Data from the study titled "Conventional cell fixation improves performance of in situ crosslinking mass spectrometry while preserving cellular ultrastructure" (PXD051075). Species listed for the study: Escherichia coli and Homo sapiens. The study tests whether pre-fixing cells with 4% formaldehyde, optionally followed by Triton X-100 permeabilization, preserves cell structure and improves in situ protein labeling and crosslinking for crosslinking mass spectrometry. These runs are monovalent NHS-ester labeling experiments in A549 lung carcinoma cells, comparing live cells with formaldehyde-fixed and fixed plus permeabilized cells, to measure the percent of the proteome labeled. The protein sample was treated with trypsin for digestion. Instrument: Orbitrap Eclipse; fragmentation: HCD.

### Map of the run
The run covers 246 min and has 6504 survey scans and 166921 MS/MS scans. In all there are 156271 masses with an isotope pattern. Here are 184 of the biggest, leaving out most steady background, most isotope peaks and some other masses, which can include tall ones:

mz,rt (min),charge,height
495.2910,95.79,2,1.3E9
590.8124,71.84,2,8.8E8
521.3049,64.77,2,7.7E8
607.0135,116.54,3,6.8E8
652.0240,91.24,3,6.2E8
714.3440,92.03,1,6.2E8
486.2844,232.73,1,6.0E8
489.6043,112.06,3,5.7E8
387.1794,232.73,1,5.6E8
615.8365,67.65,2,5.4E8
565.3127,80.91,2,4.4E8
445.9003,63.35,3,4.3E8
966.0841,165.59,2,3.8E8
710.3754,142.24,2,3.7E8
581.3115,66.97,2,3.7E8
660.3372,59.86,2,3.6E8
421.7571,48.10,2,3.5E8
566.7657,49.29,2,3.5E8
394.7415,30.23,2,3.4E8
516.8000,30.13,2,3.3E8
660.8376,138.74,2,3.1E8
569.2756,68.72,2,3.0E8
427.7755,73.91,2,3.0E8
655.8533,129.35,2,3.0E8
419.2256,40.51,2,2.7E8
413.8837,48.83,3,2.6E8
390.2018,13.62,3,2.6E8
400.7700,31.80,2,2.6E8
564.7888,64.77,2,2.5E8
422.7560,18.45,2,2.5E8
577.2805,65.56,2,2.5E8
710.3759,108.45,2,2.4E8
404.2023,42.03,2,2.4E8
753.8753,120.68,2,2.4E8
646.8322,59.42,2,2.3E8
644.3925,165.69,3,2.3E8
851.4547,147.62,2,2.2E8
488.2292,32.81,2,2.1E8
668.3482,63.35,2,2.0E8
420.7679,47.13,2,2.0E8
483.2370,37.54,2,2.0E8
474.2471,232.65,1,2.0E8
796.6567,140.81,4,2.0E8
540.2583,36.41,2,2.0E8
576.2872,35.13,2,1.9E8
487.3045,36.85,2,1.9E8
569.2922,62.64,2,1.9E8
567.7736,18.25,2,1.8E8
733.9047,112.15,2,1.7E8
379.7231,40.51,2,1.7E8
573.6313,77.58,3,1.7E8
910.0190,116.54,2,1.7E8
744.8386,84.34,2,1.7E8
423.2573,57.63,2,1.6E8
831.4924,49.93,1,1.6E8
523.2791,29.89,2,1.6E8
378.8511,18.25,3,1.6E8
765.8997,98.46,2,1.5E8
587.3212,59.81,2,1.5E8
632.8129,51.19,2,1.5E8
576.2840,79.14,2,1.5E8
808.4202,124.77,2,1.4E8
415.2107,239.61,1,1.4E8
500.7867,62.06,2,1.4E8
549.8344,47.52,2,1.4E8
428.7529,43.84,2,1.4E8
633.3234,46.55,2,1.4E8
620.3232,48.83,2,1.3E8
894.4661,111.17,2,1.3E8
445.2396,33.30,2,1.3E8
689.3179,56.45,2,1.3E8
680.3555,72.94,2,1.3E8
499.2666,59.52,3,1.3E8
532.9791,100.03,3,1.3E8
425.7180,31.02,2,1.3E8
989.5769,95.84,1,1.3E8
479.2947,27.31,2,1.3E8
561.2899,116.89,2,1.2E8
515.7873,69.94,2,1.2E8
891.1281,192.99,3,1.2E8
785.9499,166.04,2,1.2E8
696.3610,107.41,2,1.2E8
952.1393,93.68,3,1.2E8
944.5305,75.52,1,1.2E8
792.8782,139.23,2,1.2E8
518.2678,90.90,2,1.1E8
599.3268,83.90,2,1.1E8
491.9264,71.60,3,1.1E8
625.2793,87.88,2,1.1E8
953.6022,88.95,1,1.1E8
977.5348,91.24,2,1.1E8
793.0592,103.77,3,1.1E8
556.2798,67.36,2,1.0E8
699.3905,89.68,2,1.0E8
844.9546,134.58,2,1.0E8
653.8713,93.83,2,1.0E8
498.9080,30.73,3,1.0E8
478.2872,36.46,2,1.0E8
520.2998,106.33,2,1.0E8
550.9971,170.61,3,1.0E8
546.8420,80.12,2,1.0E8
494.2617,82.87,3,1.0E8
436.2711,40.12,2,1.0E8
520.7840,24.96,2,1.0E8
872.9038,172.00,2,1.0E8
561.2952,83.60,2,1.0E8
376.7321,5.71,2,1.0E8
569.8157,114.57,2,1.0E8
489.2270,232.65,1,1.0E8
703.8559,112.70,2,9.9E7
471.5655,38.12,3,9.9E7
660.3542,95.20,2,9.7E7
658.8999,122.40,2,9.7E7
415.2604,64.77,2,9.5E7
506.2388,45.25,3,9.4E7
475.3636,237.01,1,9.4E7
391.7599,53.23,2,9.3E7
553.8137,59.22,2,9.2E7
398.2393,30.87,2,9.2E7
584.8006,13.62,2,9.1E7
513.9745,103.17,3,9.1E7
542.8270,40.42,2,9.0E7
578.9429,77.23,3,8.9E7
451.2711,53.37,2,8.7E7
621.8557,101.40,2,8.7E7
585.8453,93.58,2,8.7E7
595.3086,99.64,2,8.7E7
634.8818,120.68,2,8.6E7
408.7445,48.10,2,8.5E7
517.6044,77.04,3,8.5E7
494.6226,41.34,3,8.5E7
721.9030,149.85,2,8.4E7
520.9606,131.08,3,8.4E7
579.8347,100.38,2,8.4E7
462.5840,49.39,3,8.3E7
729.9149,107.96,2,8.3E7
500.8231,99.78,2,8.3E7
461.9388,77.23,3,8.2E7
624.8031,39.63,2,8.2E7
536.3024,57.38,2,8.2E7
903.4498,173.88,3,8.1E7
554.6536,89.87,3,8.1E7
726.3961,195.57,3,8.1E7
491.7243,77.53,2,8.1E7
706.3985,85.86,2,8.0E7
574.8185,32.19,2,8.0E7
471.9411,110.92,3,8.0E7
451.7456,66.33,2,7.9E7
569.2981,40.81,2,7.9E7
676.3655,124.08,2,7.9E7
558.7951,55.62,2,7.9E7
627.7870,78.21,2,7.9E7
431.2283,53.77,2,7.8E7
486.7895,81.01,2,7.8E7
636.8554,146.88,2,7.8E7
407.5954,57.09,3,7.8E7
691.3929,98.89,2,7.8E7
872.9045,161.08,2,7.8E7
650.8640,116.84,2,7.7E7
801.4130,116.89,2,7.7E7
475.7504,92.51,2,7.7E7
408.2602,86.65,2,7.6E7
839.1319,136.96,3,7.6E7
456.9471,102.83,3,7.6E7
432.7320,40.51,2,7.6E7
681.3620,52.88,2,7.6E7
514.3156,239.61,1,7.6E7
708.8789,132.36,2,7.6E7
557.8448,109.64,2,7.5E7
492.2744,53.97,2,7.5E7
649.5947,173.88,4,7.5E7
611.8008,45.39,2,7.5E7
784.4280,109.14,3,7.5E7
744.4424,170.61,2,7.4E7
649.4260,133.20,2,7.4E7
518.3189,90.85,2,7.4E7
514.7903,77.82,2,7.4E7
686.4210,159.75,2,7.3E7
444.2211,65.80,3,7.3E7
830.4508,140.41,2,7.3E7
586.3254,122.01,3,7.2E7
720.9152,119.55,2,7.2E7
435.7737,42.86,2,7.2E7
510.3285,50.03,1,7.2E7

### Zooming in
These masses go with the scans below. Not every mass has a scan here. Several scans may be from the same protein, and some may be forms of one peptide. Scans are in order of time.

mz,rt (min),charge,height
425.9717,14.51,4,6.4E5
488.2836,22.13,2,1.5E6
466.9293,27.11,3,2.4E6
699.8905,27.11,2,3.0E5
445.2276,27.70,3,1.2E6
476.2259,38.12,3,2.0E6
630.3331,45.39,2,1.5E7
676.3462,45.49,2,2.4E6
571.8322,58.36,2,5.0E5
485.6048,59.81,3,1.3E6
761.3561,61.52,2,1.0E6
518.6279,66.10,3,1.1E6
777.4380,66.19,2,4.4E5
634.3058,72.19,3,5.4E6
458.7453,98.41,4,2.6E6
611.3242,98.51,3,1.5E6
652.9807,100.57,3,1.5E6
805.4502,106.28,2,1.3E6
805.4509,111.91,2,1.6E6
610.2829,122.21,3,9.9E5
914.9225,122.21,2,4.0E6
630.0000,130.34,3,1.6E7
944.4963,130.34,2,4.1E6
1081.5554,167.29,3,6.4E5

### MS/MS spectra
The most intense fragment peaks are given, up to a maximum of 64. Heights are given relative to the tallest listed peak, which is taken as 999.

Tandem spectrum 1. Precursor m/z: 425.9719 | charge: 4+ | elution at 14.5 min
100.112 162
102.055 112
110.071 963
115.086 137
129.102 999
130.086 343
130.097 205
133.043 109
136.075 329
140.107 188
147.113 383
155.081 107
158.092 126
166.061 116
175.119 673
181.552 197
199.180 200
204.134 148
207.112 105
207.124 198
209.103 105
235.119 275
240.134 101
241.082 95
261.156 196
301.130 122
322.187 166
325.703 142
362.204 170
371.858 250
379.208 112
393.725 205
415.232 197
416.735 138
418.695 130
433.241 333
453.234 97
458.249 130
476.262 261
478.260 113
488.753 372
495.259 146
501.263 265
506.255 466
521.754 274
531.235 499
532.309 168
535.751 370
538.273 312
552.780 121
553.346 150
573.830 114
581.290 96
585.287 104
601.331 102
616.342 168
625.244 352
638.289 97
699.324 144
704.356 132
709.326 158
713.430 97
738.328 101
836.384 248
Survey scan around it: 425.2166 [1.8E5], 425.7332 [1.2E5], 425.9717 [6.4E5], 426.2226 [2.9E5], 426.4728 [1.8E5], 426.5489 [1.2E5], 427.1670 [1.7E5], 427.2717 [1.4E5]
Identified fragments: y1 147.113; y2 204.134; y3 261.156; y4 362.204; y5 433.241; y6 532.309; b4 531.235; b6 699.324; b7 836.384; b7++ 418.695; b9++ 535.751; b10++ 585.287; y1-H2O 129.102; y1-NH3 130.086; y5-H2O 415.232; immonium H 110.071
Peptide call: MRQDPAHPHVVATGGK (prob. 99%)
Protein: WD repeat-containing protein 74 (WDR74, Q6RFH5)

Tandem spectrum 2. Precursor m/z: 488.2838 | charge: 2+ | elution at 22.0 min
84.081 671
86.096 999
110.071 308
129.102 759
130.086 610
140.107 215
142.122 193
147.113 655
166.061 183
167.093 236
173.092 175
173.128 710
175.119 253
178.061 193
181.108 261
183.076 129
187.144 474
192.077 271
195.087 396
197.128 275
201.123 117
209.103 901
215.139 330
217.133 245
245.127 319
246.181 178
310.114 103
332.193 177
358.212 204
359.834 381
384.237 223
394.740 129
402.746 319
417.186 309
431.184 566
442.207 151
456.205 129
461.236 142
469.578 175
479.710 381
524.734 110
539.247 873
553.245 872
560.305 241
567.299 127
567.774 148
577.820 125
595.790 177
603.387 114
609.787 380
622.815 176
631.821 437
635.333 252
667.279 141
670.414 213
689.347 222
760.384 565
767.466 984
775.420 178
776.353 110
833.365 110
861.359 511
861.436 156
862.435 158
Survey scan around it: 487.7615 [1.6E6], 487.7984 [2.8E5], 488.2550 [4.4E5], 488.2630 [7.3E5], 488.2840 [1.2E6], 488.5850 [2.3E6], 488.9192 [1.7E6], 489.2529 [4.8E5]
Identified fragments: y1 147.113; y5 670.414; y6 767.466; y6++ 384.237; b2 209.103; y1-H2O 129.102; y1-NH3 130.086; a2 181.108; immonium K-NH3 84.081; immonium L/I 86.096; immonium H 110.071
Peptide call: AHPPELK[Propionyl]K (prob. 40%)
Protein: Putative small nuclear ribonucleoprotein G-like protein 15 (SNRPGP15, A8MWD9) (or a close relative), if the peptide is right

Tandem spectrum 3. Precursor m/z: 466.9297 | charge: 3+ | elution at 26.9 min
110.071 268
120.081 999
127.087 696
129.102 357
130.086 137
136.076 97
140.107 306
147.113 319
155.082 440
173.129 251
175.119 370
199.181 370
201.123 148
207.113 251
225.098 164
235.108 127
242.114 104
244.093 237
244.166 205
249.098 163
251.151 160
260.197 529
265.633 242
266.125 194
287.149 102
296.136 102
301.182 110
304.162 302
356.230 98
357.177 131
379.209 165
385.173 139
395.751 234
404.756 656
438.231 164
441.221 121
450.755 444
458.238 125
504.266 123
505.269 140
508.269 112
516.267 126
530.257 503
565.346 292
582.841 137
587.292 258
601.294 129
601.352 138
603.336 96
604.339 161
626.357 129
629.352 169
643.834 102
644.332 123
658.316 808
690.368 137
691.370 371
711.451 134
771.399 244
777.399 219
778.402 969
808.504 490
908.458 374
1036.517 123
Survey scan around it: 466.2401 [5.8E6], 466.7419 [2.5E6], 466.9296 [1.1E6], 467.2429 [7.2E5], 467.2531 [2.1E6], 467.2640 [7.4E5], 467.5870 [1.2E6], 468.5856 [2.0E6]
Identified fragments: y1 147.113; y2 244.166; y6 711.451; y6++ 356.230; y7 808.504; y7++ 404.756; y10++ 582.841; y11++ 626.357; b2 235.108; y1-H2O 129.102; y1-NH3 130.086; b4-H2O 458.238; a2 207.113; internal LQD 357.177; internal PPNKK 565.346; immonium F 120.081
Peptide call: FSLQDPPNKKPK (prob. 99%)
Protein: UDP-glucose 6-dehydrogenase (UGDH, O60701)
Likely co-fragmented peptide: ILHQHLGAPEER/3 at m/z 467.25, with y1 175.119; y2 304.162; y4 530.257; y5 601.294; b5 629.352; y6 658.316; y7 771.399; y8 908.458; y9 1036.517

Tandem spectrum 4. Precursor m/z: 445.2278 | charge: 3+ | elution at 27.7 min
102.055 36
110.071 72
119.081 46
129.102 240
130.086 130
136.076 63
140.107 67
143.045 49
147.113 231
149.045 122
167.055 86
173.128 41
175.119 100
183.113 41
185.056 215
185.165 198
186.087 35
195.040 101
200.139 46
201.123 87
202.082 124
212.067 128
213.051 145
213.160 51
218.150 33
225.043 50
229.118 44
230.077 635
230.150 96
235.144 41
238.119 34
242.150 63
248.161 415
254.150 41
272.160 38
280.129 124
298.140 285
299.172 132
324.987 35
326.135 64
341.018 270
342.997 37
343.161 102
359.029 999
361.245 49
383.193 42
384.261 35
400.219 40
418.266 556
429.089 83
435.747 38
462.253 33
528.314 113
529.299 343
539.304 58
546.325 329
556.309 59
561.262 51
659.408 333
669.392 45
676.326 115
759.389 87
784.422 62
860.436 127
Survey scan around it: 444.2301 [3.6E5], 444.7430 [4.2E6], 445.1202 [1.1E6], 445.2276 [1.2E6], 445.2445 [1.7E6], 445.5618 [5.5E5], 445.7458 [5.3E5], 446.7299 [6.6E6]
Identified fragments: y1 175.119; y4 539.304; y6 759.389; y7 860.436; y9++ 561.262; b2 213.160; a2 185.165; immonium H 110.071; immonium Y 136.076
Peptide call: LVTC[Carbamidomethyl]TGYHQVR (prob. 90%)
Protein: WD repeat-containing protein 74 (WDR74, Q6RFH5)

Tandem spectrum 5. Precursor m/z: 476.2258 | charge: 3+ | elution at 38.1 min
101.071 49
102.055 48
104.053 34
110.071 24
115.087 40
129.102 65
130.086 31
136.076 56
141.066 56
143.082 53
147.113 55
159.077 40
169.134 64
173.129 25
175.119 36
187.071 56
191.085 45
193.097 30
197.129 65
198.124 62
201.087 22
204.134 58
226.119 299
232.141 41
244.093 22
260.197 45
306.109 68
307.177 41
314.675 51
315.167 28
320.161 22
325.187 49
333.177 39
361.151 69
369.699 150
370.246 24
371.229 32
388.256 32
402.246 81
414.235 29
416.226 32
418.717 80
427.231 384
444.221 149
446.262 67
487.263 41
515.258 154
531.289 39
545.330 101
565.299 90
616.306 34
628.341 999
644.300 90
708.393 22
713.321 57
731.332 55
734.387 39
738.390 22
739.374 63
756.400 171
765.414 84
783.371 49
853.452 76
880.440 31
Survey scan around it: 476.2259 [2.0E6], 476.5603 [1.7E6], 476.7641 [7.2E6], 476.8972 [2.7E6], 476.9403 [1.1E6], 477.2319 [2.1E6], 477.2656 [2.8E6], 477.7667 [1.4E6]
Identified fragments: none made
Peptide call: no confident match
Seems to contain ions of: ADGYVLEGK/2 at m/z 476.24, with y1 147.113; b2 187.071; y2 204.134; b3 244.093; y3 333.177; y4 446.262; y5 545.330; y6 708.393; y7 765.414; y8 880.440

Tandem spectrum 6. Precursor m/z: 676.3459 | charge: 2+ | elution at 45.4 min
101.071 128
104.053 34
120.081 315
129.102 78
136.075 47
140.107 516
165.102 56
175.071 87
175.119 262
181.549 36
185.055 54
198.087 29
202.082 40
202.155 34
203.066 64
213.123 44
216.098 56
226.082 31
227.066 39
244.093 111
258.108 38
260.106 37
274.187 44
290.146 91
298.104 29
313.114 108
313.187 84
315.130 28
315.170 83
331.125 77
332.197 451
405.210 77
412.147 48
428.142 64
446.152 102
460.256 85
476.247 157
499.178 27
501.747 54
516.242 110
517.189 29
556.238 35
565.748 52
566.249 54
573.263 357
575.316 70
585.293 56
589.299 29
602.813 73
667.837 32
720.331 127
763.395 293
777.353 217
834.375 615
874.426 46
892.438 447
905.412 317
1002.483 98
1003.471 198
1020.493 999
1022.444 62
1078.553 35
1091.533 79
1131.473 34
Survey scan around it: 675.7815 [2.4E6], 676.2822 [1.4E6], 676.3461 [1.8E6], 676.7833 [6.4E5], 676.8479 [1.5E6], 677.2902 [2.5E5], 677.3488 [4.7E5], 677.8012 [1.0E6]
Identified fragments: y1 175.119; y3 405.210; y4 476.247; y5 575.316; y7 763.395; y8 892.438; y9 1020.493; y10++ 602.813; b2 332.197; b3 460.256; b4 589.299; y8-H2O 874.426; y9-H2O 1002.483; y9-NH3 1003.471; y9-H2O++ 501.747; b2-NH3 315.170; precursor-NH3++ 667.837; internal QE 258.108; internal K[Propionyl]Q 313.187; immonium Q 101.071; immonium F 120.081
Peptide call: FK[Propionyl]QESTVATER (prob. 90%)
Protein: Pinin (PNN, Q9H307)

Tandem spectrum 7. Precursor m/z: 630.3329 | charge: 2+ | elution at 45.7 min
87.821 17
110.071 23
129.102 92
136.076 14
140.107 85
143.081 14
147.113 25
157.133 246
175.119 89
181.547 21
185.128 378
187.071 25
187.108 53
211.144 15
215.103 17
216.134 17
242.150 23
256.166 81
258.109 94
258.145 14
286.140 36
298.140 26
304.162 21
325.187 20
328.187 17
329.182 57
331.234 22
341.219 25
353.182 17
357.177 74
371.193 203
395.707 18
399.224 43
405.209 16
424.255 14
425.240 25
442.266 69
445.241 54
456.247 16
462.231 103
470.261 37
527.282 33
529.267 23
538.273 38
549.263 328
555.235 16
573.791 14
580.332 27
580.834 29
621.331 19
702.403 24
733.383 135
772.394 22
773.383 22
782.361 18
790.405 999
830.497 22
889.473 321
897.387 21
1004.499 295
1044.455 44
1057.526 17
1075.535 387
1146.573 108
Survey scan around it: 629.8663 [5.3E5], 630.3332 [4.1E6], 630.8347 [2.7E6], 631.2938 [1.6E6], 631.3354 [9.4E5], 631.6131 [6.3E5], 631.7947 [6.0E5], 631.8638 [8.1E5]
Identified fragments: y1 175.119; y2 304.162; y3 405.209; y4 462.231; y5 549.263; y6 733.383; y7 790.405; y7++ 395.707; y8 889.473; y8++ 445.241; y9 1004.499; y10 1075.535; y10++ 538.273; y11 1146.573; y11++ 573.791; b2 185.128; b3 256.166; b4 371.193; b5 470.261; b6 527.282; y7-H2O 772.394; y7-NH3 773.383; y10-H2O 1057.526; y10-H2O++ 529.267; b4-H2O 353.182; a2 157.133; a5 442.266; precursor-H2O++ 621.331; internal AA 143.081; internal AD 187.071; internal DV-CO 187.108; internal DV 215.103; internal GK[Propionyl] 242.150; internal AAD 258.109; internal ADV 286.140; internal GK[Propionyl]S 329.182; internal VGK[Propionyl] 341.219; internal AADV 357.177; internal DVGK[Propionyl] 456.247
Peptide call: LAADVGK[Propionyl]SGTER (prob. 90%)
Protein: ADP/ATP translocase 3 (SLC25A6, P12236)

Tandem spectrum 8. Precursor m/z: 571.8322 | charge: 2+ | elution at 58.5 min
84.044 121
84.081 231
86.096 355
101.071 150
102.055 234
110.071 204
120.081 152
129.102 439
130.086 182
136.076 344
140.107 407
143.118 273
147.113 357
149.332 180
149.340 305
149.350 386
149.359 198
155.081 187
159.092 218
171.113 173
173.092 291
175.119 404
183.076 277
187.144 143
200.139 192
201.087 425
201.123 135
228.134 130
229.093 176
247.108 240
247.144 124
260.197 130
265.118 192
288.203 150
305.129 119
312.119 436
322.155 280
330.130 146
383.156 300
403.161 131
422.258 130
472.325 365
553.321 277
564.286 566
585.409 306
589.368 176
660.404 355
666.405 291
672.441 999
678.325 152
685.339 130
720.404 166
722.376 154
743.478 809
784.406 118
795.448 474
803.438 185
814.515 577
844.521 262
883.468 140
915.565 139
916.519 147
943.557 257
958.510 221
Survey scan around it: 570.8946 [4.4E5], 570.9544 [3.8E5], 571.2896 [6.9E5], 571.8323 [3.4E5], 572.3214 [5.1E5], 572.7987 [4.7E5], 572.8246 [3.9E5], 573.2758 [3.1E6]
Identified fragments: y1 147.113; y2 260.197; y6++ 422.258; b2 171.113; b6 720.404; b7 883.468; y1-H2O 129.102; y1-NH3 130.086; a2 143.118; immonium E-H2O 84.044; immonium K-NH3 84.081; immonium L/I 86.096; immonium E 102.055; immonium H 110.071; immonium Y 136.076
Peptide call: GLEHK[Propionyl]VYLK (prob. 40%)
Protein: WD repeat-containing protein 74 (WDR74, Q6RFH5), if the peptide is right

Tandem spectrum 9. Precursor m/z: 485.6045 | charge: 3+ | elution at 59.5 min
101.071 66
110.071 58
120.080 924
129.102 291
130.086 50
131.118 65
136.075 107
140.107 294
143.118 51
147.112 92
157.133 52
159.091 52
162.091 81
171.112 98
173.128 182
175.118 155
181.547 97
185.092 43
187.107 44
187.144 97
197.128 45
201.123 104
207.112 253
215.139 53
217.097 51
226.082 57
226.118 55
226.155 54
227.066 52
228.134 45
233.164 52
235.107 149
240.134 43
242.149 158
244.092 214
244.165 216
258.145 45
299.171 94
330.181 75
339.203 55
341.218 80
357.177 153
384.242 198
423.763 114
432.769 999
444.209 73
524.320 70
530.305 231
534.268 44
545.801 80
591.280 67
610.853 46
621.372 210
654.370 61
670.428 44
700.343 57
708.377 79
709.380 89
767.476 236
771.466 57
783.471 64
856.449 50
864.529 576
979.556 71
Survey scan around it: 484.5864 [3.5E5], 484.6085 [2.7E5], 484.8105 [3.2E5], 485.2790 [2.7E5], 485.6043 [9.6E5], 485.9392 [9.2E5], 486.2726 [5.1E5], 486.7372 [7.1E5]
Compared with scan 3, the neutral mass is about 56.02 Da heavier. The peaks in common include scan 3's b2, y1 and y2. Shifted by that mass, divided by the ion's charge: that scan's y6 to 767.476, y6++ to 384.242, y7 to 864.529, y7++ to 432.769, y10++ to 610.853.
Identified fragments: y1 147.112; y2 244.165; y5 670.428; y6 767.476; y6++ 384.242; y7 864.529; y7++ 432.769; y8 979.556; y10++ 610.853; y11++ 654.370; b2 235.107; b5 591.280; y1-H2O 129.102; y1-NH3 130.086; y2-H2O 226.155; y9-NH3++ 545.801; b2-H2O 217.097; b3-H2O 330.181; a2 207.112; internal SL-CO 173.128; internal SL 201.123; internal LQ 242.149; internal QD 244.092; internal NK[Propionyl] 299.171; internal LQD 357.177; internal SLQD 444.209; internal PNK[Propionyl]K 524.320; internal PPNK[Propionyl]K 621.372; immonium Q 101.071; immonium F 120.080
Peptide call: FSLQDPPNK[Propionyl]KPK (prob. 50%); or FSLQDPPNKK[Propionyl]PK (prob. 35%)
Too few site-determining ions to place the modification firmly.
Protein: UDP-glucose 6-dehydrogenase (UGDH, O60701)

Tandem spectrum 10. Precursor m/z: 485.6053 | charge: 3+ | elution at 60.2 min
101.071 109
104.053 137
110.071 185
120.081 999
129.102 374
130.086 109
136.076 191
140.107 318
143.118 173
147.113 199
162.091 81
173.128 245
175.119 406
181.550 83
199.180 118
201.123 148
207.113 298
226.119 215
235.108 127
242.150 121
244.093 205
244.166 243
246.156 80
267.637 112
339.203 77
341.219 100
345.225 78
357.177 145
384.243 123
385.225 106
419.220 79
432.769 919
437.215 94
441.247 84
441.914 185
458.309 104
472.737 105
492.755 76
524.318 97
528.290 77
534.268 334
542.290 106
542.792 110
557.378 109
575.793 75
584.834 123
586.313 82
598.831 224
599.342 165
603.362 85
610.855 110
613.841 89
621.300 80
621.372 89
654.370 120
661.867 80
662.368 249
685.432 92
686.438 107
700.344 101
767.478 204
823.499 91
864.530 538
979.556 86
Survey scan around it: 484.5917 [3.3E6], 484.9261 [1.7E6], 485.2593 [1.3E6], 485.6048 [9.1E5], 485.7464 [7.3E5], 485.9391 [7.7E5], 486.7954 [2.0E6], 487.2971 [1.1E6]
Identified fragments: y1 147.113; y2 244.166; y6 767.478; y6++ 384.243; y7 864.530; y7++ 432.769; y8 979.556; y10++ 610.855; y11++ 654.370; b2 235.108; y1-H2O 129.102; y1-NH3 130.086; a2 207.113; internal LQD 357.177; internal PNK[Propionyl]K 524.318; internal PPNK[Propionyl]K 621.372; immonium Q 101.071; immonium F 120.081
Peptide call: FSLQDPPNK[Propionyl]KPK (prob. 45%); or FSLQDPPNKK[Propionyl]PK (prob. 45%)
Too few site-determining ions to place the modification firmly.
Protein: UDP-glucose 6-dehydrogenase (UGDH, O60701)

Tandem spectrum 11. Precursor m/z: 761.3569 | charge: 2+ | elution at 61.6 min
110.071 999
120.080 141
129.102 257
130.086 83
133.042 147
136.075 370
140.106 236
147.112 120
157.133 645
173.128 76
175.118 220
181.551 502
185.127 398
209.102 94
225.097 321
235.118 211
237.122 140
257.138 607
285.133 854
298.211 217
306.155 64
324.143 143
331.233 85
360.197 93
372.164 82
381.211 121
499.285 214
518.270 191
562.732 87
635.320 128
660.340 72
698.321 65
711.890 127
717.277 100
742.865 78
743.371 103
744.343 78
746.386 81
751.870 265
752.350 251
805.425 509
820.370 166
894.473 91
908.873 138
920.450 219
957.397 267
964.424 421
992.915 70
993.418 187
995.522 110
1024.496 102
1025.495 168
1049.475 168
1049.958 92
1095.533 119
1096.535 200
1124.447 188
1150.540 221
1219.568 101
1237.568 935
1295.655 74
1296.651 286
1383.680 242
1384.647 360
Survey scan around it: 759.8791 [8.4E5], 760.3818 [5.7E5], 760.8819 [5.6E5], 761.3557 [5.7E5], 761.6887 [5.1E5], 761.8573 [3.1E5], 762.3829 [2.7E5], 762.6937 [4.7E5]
Identified fragments: y1 175.118; y3 360.197; y5 635.320; y7 805.425; y8 920.450; y10 1150.540; y11 1237.568; y12 1384.647; b2 285.133; b3 372.164; b6 717.277; y11-H2O 1219.568; a2 257.138; precursor-H2O++ 752.350; immonium H 110.071; immonium F 120.080
Peptide call: HFSTEDGIFQGQR (prob. 99%)
Protein: WD repeat-containing protein 74 (WDR74, Q6RFH5)

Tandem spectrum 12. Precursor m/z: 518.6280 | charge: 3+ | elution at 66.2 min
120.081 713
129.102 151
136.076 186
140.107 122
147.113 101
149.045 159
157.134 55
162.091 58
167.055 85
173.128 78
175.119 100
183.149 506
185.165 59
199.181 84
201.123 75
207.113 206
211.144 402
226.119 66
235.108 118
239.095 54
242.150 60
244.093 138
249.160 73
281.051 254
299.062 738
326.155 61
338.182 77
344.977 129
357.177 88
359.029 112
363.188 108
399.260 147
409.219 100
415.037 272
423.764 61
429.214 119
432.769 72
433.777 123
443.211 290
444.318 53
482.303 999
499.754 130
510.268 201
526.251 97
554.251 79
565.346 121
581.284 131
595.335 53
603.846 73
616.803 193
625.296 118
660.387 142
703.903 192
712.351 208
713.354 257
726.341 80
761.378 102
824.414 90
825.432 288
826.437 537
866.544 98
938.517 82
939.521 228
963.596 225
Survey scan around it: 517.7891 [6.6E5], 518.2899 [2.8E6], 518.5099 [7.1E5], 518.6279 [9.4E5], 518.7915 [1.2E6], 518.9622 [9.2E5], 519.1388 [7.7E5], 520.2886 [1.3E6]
Against scan 3, this peptide measures about 155.09 Da heavier. Shared peaks include that scan's b2. Shifted by that mass, divided by the ion's charge: that scan's y2 to 399.260 (y3 here), y6 to 866.544 (y7 here), y6++ to 433.777 (y7++ here), y7 to 963.596 (y8 here), y7++ to 482.303 (y8++ here).
Identified fragments: y3 399.260; y7 866.544; y7++ 433.777; y8 963.596; y8++ 482.303; y10++ 603.846; y11++ 660.387; y12++ 703.903; b2 235.108; y10-NH3++ 595.335; a2 207.113; internal LQD 357.177; internal PPNKK 565.346; immonium F 120.081
Peptide call: FSLQDPPNKKPK[Propionyl]V (prob. 85%)
Protein: UDP-glucose 6-dehydrogenase (UGDH, O60701)

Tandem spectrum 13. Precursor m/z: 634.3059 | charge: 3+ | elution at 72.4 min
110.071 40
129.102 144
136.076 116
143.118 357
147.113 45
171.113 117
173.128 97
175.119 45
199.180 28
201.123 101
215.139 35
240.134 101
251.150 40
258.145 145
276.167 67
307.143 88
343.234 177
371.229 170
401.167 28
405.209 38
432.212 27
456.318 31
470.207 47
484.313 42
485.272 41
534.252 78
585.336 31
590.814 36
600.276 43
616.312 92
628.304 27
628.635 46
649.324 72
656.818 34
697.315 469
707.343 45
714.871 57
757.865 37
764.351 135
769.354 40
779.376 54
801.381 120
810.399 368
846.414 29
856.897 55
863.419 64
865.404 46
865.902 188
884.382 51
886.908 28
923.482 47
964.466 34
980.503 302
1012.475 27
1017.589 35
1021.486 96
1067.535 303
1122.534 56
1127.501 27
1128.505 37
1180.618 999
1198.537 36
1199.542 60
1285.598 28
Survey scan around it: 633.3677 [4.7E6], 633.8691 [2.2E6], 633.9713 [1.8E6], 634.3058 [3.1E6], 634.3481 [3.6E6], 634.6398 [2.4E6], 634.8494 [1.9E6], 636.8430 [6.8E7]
Identified fragments: y1 147.113; y4 649.324; y5 764.351; y6 863.419; y6++ 432.212; y7 964.466; y8 1021.486; y9 1122.534; y10 1285.598; y15++ 886.908; b5 485.272; b6 616.312; b7 779.376; y1-H2O 129.102; b3-NH3 240.134; precursor-H2O+++ 628.304; precursor-NH3+++ 628.635; immonium Y 136.076
Peptide call: KGADIMYTGTVDC[Carbamidomethyl]WRK (prob. 99%)
Protein: ADP/ATP translocase 3 (SLC25A6, P12236) (or a close relative)

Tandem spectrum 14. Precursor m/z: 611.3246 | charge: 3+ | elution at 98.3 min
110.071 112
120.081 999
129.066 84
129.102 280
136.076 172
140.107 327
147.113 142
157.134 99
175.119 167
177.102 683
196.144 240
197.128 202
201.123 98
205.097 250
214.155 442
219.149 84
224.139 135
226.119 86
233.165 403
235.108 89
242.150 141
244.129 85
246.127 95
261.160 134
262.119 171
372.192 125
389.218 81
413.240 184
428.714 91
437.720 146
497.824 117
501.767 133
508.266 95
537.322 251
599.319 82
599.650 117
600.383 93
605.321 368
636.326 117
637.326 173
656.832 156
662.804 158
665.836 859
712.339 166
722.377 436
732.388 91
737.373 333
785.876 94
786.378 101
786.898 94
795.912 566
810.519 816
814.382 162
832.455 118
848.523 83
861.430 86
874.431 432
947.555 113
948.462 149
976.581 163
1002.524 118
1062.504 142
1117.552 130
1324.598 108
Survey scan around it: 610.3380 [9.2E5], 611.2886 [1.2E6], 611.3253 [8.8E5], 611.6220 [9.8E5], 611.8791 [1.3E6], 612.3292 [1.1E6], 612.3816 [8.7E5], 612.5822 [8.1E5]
Identified fragments: y1 175.119; y3 508.266; y4 636.326; y5 737.373; y6 874.431; y6++ 437.720; y7 1002.524; y7++ 501.767; y8 1117.552; y10++ 637.326; y11++ 665.836; y12++ 722.377; y13++ 795.912; b2 242.150; b3 389.218; y6-H2O++ 428.714; y11-H2O++ 656.832; b2-H2O 224.139; b3-NH3 372.192; b6-NH3 599.319; a2 214.155; precursor-H2O+++ 605.321; internal IF-CO 233.165; internal DK 244.129; internal IF 261.160; immonium H 110.071; immonium F 120.081
Peptide call: QIFLGGVDKHTQFWR (prob. 99%)
Protein: ADP/ATP translocase 3 (SLC25A6, P12236)
Likely co-fragmented peptide: GFGFVDFNSEEDAKAAK/3 at m/z 611.29, with y1 147.113; b2 205.097; b3 262.119; y7 732.388; y8 861.430; y9 948.462; y10 1062.504; y12 1324.598

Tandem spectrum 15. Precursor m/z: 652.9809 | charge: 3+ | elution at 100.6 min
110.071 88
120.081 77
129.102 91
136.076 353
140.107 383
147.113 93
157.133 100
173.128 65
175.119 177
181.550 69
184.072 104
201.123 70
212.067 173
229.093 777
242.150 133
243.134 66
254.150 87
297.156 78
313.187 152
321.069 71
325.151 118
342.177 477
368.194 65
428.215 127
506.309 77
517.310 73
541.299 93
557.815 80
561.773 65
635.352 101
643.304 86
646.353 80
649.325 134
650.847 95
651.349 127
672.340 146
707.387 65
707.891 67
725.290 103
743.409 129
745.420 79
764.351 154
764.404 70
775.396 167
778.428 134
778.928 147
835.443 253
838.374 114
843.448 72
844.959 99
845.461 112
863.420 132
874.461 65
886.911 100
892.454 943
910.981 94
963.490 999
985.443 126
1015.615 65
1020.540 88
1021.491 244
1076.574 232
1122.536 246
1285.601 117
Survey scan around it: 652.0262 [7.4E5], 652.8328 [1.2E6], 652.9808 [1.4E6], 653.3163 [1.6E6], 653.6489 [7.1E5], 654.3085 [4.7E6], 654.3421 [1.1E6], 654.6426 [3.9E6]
Compared with scan 13, the neutral mass is about 56.03 Da heavier. The peaks in common include that scan's y1, y4, y5, y6, y8, y9, y10 and y15++. Shifted by that mass: scan 13's b5 to 541.299, b6 to 672.340.
Identified fragments: y1 147.113; y4 649.325; y5 764.351; y6 863.420; y8 1021.491; y9 1122.536; y9++ 561.773; y10 1285.601; y10++ 643.304; y15++ 886.911; b2 242.150; b3 313.187; b4 428.215; b5 541.299; b6 672.340; y1-H2O 129.102; a1 157.133; immonium Y 136.076
Peptide call: K[Propionyl]GADIMYTGTVDC[Carbamidomethyl]WRK (prob. 90%)
Protein: ADP/ATP translocase 3 (SLC25A6, P12236) (or a close relative)

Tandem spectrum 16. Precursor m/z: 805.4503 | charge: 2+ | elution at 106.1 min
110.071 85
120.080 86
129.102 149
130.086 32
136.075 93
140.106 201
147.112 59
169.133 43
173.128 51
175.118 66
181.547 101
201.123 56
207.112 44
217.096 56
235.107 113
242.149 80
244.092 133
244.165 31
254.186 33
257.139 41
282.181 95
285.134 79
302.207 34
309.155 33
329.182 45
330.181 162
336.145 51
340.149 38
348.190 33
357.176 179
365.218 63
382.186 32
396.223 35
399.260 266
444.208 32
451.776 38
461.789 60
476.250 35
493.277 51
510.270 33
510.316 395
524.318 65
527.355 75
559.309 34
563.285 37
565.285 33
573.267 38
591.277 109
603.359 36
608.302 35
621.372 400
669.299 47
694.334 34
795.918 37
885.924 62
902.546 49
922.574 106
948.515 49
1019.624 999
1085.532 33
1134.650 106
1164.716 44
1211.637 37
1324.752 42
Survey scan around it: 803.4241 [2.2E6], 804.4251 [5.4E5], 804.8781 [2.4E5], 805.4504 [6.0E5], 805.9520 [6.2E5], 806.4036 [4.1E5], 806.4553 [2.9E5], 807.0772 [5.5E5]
Against scan 12, the neutral mass is about 56.02 Da heavier. Recurring here: that scan's b2 and y3. Shifted by that mass, divided by the ion's charge: scan 12's y7 to 922.574, y7++ to 461.789, y8 to 1019.624, y8++ to 510.316.
Identified fragments: y2 302.207; y3 399.260; y4 527.355; y7 922.574; y7++ 461.789; y8 1019.624; y8++ 510.316; y9 1134.650; b2 235.107; b3 348.190; b4 476.250; b5 591.277; b10 1211.637; b2-H2O 217.096; b3-H2O 330.181; b5-H2O 573.267; a2 207.112; a5 563.285; internal SL-CO 173.128; internal SL 201.123; internal LQ 242.149; internal QD 244.092; internal PK[Propionyl]-CO 254.186; internal PK[Propionyl] 282.181; internal PPN 309.155; internal SLQ 329.182; internal LQD 357.176; internal PNK[Propionyl] 396.223; internal SLQD 444.208; internal PPNK[Propionyl] 493.277; internal PNK[Propionyl]K 524.318; internal PPNK[Propionyl]K 621.372; immonium F 120.080
Peptide call: FSLQDPPNK[Propionyl]KPK[Propionyl]V (prob. 85%)
Protein: UDP-glucose 6-dehydrogenase (UGDH, O60701)

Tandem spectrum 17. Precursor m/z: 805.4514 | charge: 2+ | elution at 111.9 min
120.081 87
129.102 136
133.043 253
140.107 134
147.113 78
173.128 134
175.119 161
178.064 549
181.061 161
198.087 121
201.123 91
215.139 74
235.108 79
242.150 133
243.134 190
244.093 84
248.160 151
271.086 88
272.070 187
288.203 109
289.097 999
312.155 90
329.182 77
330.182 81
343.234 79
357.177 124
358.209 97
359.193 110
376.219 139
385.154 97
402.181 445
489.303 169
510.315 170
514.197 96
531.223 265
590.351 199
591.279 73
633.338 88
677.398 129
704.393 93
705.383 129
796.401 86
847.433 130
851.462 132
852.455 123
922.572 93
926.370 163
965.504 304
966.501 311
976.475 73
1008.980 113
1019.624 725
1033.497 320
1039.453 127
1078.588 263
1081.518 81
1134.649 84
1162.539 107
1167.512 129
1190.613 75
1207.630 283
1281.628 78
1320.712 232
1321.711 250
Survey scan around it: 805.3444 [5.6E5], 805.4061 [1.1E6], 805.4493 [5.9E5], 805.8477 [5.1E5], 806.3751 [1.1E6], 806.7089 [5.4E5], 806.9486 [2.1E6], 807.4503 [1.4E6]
Identified fragments: y3 343.234; y7 922.572; y8 1019.624; y8++ 510.315; y9 1134.649; b2 235.108; b5 591.279; b3-H2O 330.182; immonium F 120.081
Peptide call: FSLQDPPNK[Propionyl]K[Propionyl]PKV (prob. 30%); or FSLQDPPNK[Propionyl]KPK[Propionyl]V (prob. 5%)
Too few site-determining ions to place the modification firmly.
Protein: UDP-glucose 6-dehydrogenase (UGDH, O60701), if the peptide is right

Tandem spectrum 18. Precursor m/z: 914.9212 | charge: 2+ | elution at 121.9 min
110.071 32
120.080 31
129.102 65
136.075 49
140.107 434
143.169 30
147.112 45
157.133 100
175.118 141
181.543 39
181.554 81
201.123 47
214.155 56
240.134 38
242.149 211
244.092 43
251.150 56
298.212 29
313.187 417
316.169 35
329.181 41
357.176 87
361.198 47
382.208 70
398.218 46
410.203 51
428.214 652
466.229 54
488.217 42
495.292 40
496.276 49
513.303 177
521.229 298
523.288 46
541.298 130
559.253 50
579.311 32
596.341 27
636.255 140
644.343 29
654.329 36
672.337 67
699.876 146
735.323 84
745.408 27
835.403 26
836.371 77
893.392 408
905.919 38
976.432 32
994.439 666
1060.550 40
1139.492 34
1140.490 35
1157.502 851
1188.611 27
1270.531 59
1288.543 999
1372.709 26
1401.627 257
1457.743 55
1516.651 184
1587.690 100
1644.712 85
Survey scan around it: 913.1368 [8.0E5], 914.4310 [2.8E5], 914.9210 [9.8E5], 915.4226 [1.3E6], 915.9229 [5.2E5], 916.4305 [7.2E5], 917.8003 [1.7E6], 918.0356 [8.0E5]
Against scan 15, the neutral mass is about 128.09 Da lighter. The peaks in common include that scan's b2, b3, b4, b5 and b6. Moved by the same mass: scan 15's y4 to 521.229 (y3 here), y5 to 636.255 (y4 here), y6 to 735.323 (y5 here), y8 to 893.392 (y7 here), y9 to 994.439 (y8 here).
Identified fragments: y1 175.118; y2 361.198; y3 521.229; y4 636.255; y5 735.323; y6 836.371; y7 893.392; y8 994.439; y9 1157.502; y10 1288.543; y11 1401.627; y12 1516.651; y13 1587.690; y14 1644.712; b2 242.149; b3 313.187; b4 428.214; b5 541.298; b6 672.337; b7 835.403; y9-H2O 1139.492; y10-H2O 1270.531; b4-H2O 410.203; b5-H2O 523.288; b6-H2O 654.329; a1 157.133; a2 214.155; a5 513.303; a6 644.343; precursor-H2O++ 905.919; internal TV 201.123; internal GAD 244.092; internal GADI 357.176; immonium Y 136.075; y9-H2O M+1 1140.490
Peptide call: K[Propionyl]GADIMYTGTVDC[Carbamidomethyl]WR (prob. 90%)
Protein: ADP/ATP translocase 3 (SLC25A6, P12236) (or a close relative)

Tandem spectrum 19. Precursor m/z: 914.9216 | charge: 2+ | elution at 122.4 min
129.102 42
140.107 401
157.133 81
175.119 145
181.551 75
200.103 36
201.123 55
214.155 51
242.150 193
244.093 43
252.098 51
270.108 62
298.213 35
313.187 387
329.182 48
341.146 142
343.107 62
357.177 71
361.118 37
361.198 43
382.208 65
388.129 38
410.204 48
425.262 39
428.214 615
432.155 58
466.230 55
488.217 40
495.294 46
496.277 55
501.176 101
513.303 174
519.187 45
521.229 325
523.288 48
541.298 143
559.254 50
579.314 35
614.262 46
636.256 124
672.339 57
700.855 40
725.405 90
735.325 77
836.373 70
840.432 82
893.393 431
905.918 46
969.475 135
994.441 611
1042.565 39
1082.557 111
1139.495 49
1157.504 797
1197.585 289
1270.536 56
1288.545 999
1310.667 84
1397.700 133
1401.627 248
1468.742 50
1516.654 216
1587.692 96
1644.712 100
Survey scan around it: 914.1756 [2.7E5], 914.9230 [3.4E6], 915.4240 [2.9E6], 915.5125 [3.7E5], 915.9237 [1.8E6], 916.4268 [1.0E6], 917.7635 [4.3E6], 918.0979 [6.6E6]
The same precursor as scan 18. Recurring here: that scan's y7, y8, y9, y10, y11, y12, y13 and y14.
Identified fragments: y1 175.119; y2 361.198; y3 521.229; y4 636.256; y5 735.325; y6 836.373; y7 893.393; y8 994.441; y9 1157.504; y10 1288.545; y11 1401.627; y12 1516.654; y13 1587.692; y14 1644.712; b2 242.150; b3 313.187; b4 428.214; b5 541.298; b6 672.339; y9-H2O 1139.495; y10-H2O 1270.536; b4-H2O 410.204; b5-H2O 523.288; a1 157.133; a2 214.155; a5 513.303; precursor-H2O++ 905.918; internal TV 201.123; internal GAD 244.093; internal GADI 357.177
Peptide call: K[Propionyl]GADIMYTGTVDC[Carbamidomethyl]WR (prob. 90%)
Protein: ADP/ATP translocase 3 (SLC25A6, P12236) (or a close relative)

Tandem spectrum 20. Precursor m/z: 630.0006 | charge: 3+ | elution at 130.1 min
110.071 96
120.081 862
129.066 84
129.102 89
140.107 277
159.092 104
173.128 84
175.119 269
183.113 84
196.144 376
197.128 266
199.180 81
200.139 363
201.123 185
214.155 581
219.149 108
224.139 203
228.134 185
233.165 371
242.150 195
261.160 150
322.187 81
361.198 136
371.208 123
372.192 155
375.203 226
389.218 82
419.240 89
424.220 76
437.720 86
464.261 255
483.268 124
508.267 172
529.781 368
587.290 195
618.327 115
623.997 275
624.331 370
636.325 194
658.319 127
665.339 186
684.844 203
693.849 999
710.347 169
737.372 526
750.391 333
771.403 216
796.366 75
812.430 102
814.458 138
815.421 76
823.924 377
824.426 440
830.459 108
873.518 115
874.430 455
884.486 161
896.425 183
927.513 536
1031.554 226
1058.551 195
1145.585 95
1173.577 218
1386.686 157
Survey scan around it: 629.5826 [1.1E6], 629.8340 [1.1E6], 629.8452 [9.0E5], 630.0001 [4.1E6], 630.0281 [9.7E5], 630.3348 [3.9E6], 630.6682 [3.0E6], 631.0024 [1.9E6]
Against scan 14, the neutral mass is about 56.03 Da heavier. Shared peaks include scan 14's b2, b3, y1, y3, y4, y5, y6 and y6++. Shifted by that mass, divided by the ion's charge: that scan's y7 to 1058.551, y7++ to 529.781, y8 to 1173.577, y10++ to 665.339, y11++ to 693.849.
Identified fragments: y1 175.119; y2 361.198; y3 508.267; y4 636.325; y5 737.372; y6 874.430; y6++ 437.720; y7 1058.551; y7++ 529.781; y8 1173.577; y8++ 587.290; y10++ 665.339; y11 1386.686; y11++ 693.849; y12++ 750.391; y13++ 823.924; b2 242.150; b3 389.218; y11-H2O++ 684.844; b2-H2O 224.139; b3-H2O 371.208; b3-NH3 372.192; b8-H2O 812.430; b11-NH3++ 618.327; a2 214.155; precursor-H2O+++ 623.997; internal LGG 228.134; internal IF-CO 233.165; internal IF 261.160; internal K[Propionyl]H 322.187; internal FLGG 375.203; immonium H 110.071; immonium F 120.081; immonium W 159.092; precursor-H2O+++ M+1 624.331; y13++ M+1 824.426
Peptide call: QIFLGGVDK[Propionyl]HTQFWR (prob. 90%)
Protein: ADP/ATP translocase 3 (SLC25A6, P12236)

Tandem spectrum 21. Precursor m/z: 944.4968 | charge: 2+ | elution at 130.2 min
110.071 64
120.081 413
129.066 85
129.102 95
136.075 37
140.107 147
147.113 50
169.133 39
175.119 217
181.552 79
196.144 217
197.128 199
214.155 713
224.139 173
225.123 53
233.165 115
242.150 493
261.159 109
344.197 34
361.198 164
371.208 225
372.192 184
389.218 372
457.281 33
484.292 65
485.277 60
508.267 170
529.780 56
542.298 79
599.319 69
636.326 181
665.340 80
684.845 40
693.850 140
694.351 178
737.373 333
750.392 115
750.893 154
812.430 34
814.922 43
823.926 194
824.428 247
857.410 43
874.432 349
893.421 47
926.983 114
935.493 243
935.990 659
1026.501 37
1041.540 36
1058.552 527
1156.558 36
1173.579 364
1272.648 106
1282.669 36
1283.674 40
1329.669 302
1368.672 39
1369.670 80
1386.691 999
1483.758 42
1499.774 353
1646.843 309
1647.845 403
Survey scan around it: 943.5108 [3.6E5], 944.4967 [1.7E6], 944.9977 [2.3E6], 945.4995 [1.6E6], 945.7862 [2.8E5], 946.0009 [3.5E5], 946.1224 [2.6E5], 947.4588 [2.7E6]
Same neutral mass as scan 20, in a different charge state and at about the same time. Recurring here: scan 20's y7, y7++, y8, y10++, y11, y11++, y12++ and y13++.
Identified fragments: y1 175.119; y2 361.198; y3 508.267; y4 636.326; y5 737.373; y6 874.432; y7 1058.552; y7++ 529.780; y8 1173.579; y9 1272.648; y10 1329.669; y10++ 665.340; y11 1386.691; y11++ 693.850; y12 1499.774; y12++ 750.392; y13 1646.843; y13++ 823.926; b2 242.150; b3 389.218; y6-NH3 857.410; y8-NH3 1156.558; y11-H2O 1368.672; y11-NH3 1369.670; y11-H2O++ 684.845; y13-H2O++ 814.922; b2-H2O 224.139; b2-NH3 225.123; b3-H2O 371.208; b3-NH3 372.192; b4-H2O 484.292; b4-NH3 485.277; b5-NH3 542.298; b6-NH3 599.319; b8-H2O 812.430; a2 214.155; precursor-H2O++ 935.493; precursor-NH3++ 935.990; internal IF-CO 233.165; internal IF 261.159; immonium H 110.071; immonium F 120.081; y11++ M+1 694.351; y12++ M+1 750.893; y13++ M+1 824.428; y13 M+1 1647.845
Peptide call: QIFLGGVDK[Propionyl]HTQFWR (prob. 90%)
Protein: ADP/ATP translocase 3 (SLC25A6, P12236)

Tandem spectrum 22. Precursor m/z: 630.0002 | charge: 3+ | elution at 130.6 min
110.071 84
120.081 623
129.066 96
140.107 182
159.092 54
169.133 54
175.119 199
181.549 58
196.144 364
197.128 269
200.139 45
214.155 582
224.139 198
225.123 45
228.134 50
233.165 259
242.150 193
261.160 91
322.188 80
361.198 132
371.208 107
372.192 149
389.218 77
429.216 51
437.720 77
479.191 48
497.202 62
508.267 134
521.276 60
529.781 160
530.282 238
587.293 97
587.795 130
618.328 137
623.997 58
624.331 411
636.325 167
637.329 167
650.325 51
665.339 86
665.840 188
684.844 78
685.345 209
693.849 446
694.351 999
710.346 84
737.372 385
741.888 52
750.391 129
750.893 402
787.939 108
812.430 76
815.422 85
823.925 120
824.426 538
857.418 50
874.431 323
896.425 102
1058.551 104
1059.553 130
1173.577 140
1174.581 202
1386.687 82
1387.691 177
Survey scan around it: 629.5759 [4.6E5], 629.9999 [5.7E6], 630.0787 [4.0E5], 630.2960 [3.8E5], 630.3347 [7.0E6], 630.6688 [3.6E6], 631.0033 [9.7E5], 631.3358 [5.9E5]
Same neutral mass as scan 21, in a different charge state and at about the same time. Shared peaks include scan 21's y7, y7++, y8, y10++, y11, y11++, y12++ and y13++.
Identified fragments: y1 175.119; y2 361.198; y3 508.267; y4 636.325; y5 737.372; y6 874.431; y6++ 437.720; y7 1058.551; y7++ 529.781; y8 1173.577; y8++ 587.293; y10++ 665.339; y11 1386.687; y11++ 693.849; y12++ 750.391; y13++ 823.925; b2 242.150; b3 389.218; y11-H2O++ 684.844; b2-H2O 224.139; b2-NH3 225.123; b3-H2O 371.208; b3-NH3 372.192; b8-H2O 812.430; b11-NH3++ 618.328; a2 214.155; precursor-H2O+++ 623.997; internal LGG 228.134; internal IF-CO 233.165; internal IF 261.160; internal K[Propionyl]H 322.188; immonium H 110.071; immonium F 120.081; immonium W 159.092; y8++ M+1 587.795; y7 M+1 1059.553; y8 M+1 1174.581
Peptide call: QIFLGGVDK[Propionyl]HTQFWR (prob. 90%)
Protein: ADP/ATP translocase 3 (SLC25A6, P12236)

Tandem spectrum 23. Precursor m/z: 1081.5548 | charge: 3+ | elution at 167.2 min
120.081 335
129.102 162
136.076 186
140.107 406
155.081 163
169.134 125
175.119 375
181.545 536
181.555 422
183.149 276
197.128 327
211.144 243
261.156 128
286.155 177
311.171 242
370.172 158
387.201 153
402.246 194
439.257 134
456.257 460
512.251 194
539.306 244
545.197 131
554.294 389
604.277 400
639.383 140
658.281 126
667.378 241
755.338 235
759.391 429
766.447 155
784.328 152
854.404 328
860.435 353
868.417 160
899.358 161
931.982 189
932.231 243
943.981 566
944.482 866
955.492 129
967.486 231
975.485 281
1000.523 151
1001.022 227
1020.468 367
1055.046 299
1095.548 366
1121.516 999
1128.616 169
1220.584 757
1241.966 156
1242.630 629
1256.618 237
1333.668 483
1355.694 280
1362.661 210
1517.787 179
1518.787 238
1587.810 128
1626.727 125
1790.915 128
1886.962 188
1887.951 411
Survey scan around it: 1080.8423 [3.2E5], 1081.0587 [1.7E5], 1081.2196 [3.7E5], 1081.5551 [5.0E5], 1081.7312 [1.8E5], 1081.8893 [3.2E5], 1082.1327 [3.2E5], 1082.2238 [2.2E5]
Compared with scan 4, the neutral mass is about 1908.98 Da heavier. Shared peaks include that scan's y1, y4, y6 and y7.
Identified fragments: y1 175.119; y3 402.246; y4 539.306; y6 759.391; y7 860.435; y8 1020.468; y9 1121.516; y10 1220.584; y11 1333.668; y12 1518.787; y15 1790.915; y16 1887.951; y16++ 944.482; y17++ 1001.022; b2 197.128; b7 854.404; b8 967.486; b9 1095.548; b10 1242.630; b11 1355.694; b16++ 955.492; a2 169.134; internal PG 155.081; internal PI-CO 183.149; internal PI 211.144; internal PGSQ 370.172; internal PIWD 512.251; internal WDQD 545.197; internal PIWDQD 755.338; immonium F 120.081; immonium Y 136.076
Peptide call: VPIWDQDIQFLPGSQK[Carbamidomethyl]LVTC[Carbamidomethyl]TGYHQVR (prob. 90%)
Protein: WD repeat-containing protein 74 (WDR74, Q6RFH5)

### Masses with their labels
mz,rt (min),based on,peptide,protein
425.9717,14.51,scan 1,MRQDPAHPHVVATGGK,WDR74
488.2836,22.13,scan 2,AHPPELK[Propionyl]K (only a guess),"SNRPGP15 (or a close relative), if the peptide is right"
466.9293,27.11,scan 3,FSLQDPPNKKPK,UGDH
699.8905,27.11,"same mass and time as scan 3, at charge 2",FSLQDPPNKKPK,UGDH
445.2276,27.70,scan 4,LVTC[Carbamidomethyl]TGYHQVR,WDR74
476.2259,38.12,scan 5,unknown,-
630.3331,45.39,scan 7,LAADVGK[Propionyl]SGTER,SLC25A6
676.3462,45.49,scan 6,FK[Propionyl]QESTVATER,PNN
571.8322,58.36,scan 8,GLEHK[Propionyl]VYLK (only a guess),"WDR74, if the peptide is right"
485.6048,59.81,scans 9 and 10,FSLQDPPNK[Propionyl]KPK (site uncertain),UGDH
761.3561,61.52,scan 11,HFSTEDGIFQGQR,WDR74
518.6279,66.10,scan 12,FSLQDPPNKKPK[Propionyl]V,UGDH
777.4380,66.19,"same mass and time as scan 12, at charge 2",FSLQDPPNKKPK[Propionyl]V,UGDH
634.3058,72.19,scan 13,KGADIMYTGTVDC[Carbamidomethyl]WRK,SLC25A6 (or a close relative)
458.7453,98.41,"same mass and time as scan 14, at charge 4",QIFLGGVDKHTQFWR,SLC25A6
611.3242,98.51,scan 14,QIFLGGVDKHTQFWR,SLC25A6
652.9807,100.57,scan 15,K[Propionyl]GADIMYTGTVDC[Carbamidomethyl]WRK,SLC25A6 (or a close relative)
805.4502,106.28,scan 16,FSLQDPPNK[Propionyl]KPK[Propionyl]V,UGDH
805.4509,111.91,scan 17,FSLQDPPNK[Propionyl]K[Propionyl]PKV (only a guess),"UGDH, if the peptide is right"
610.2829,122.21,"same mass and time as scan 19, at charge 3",K[Propionyl]GADIMYTGTVDC[Carbamidomethyl]WR,SLC25A6 (or a close relative)
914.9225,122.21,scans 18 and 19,K[Propionyl]GADIMYTGTVDC[Carbamidomethyl]WR,SLC25A6 (or a close relative)
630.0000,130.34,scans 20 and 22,QIFLGGVDK[Propionyl]HTQFWR,SLC25A6
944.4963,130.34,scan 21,QIFLGGVDK[Propionyl]HTQFWR,SLC25A6
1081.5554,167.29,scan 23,VPIWDQDIQFLPGSQK[Carbamidomethyl]LVTC[Carbamidomethyl]TGYHQVR,WDR74

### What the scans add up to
- Scans 1, 4, 11 and 23: 4 peptides of WD repeat-containing protein 74 (WDR74, Q6RFH5). These scans cover residues 69-81, 136-151 and 182-208 of its 385 residues. Scan 8 may belong here too.
- Scans 3, 9, 10, 12 and 16: 2 peptides of UDP-glucose 6-dehydrogenase (UGDH, O60701). These scans cover residues 482-494 of its 494 residues. Scan 17 may belong here too.
- Scans 7, 13, 14, 15, 18, 19, 20, 21 and 22: 4 peptides of ADP/ATP translocase 3 (SLC25A6, P12236). These scans cover residues 97-111, 141-152 and 245-260 of its 298 residues. 2 of the peptides could also come from a close relative.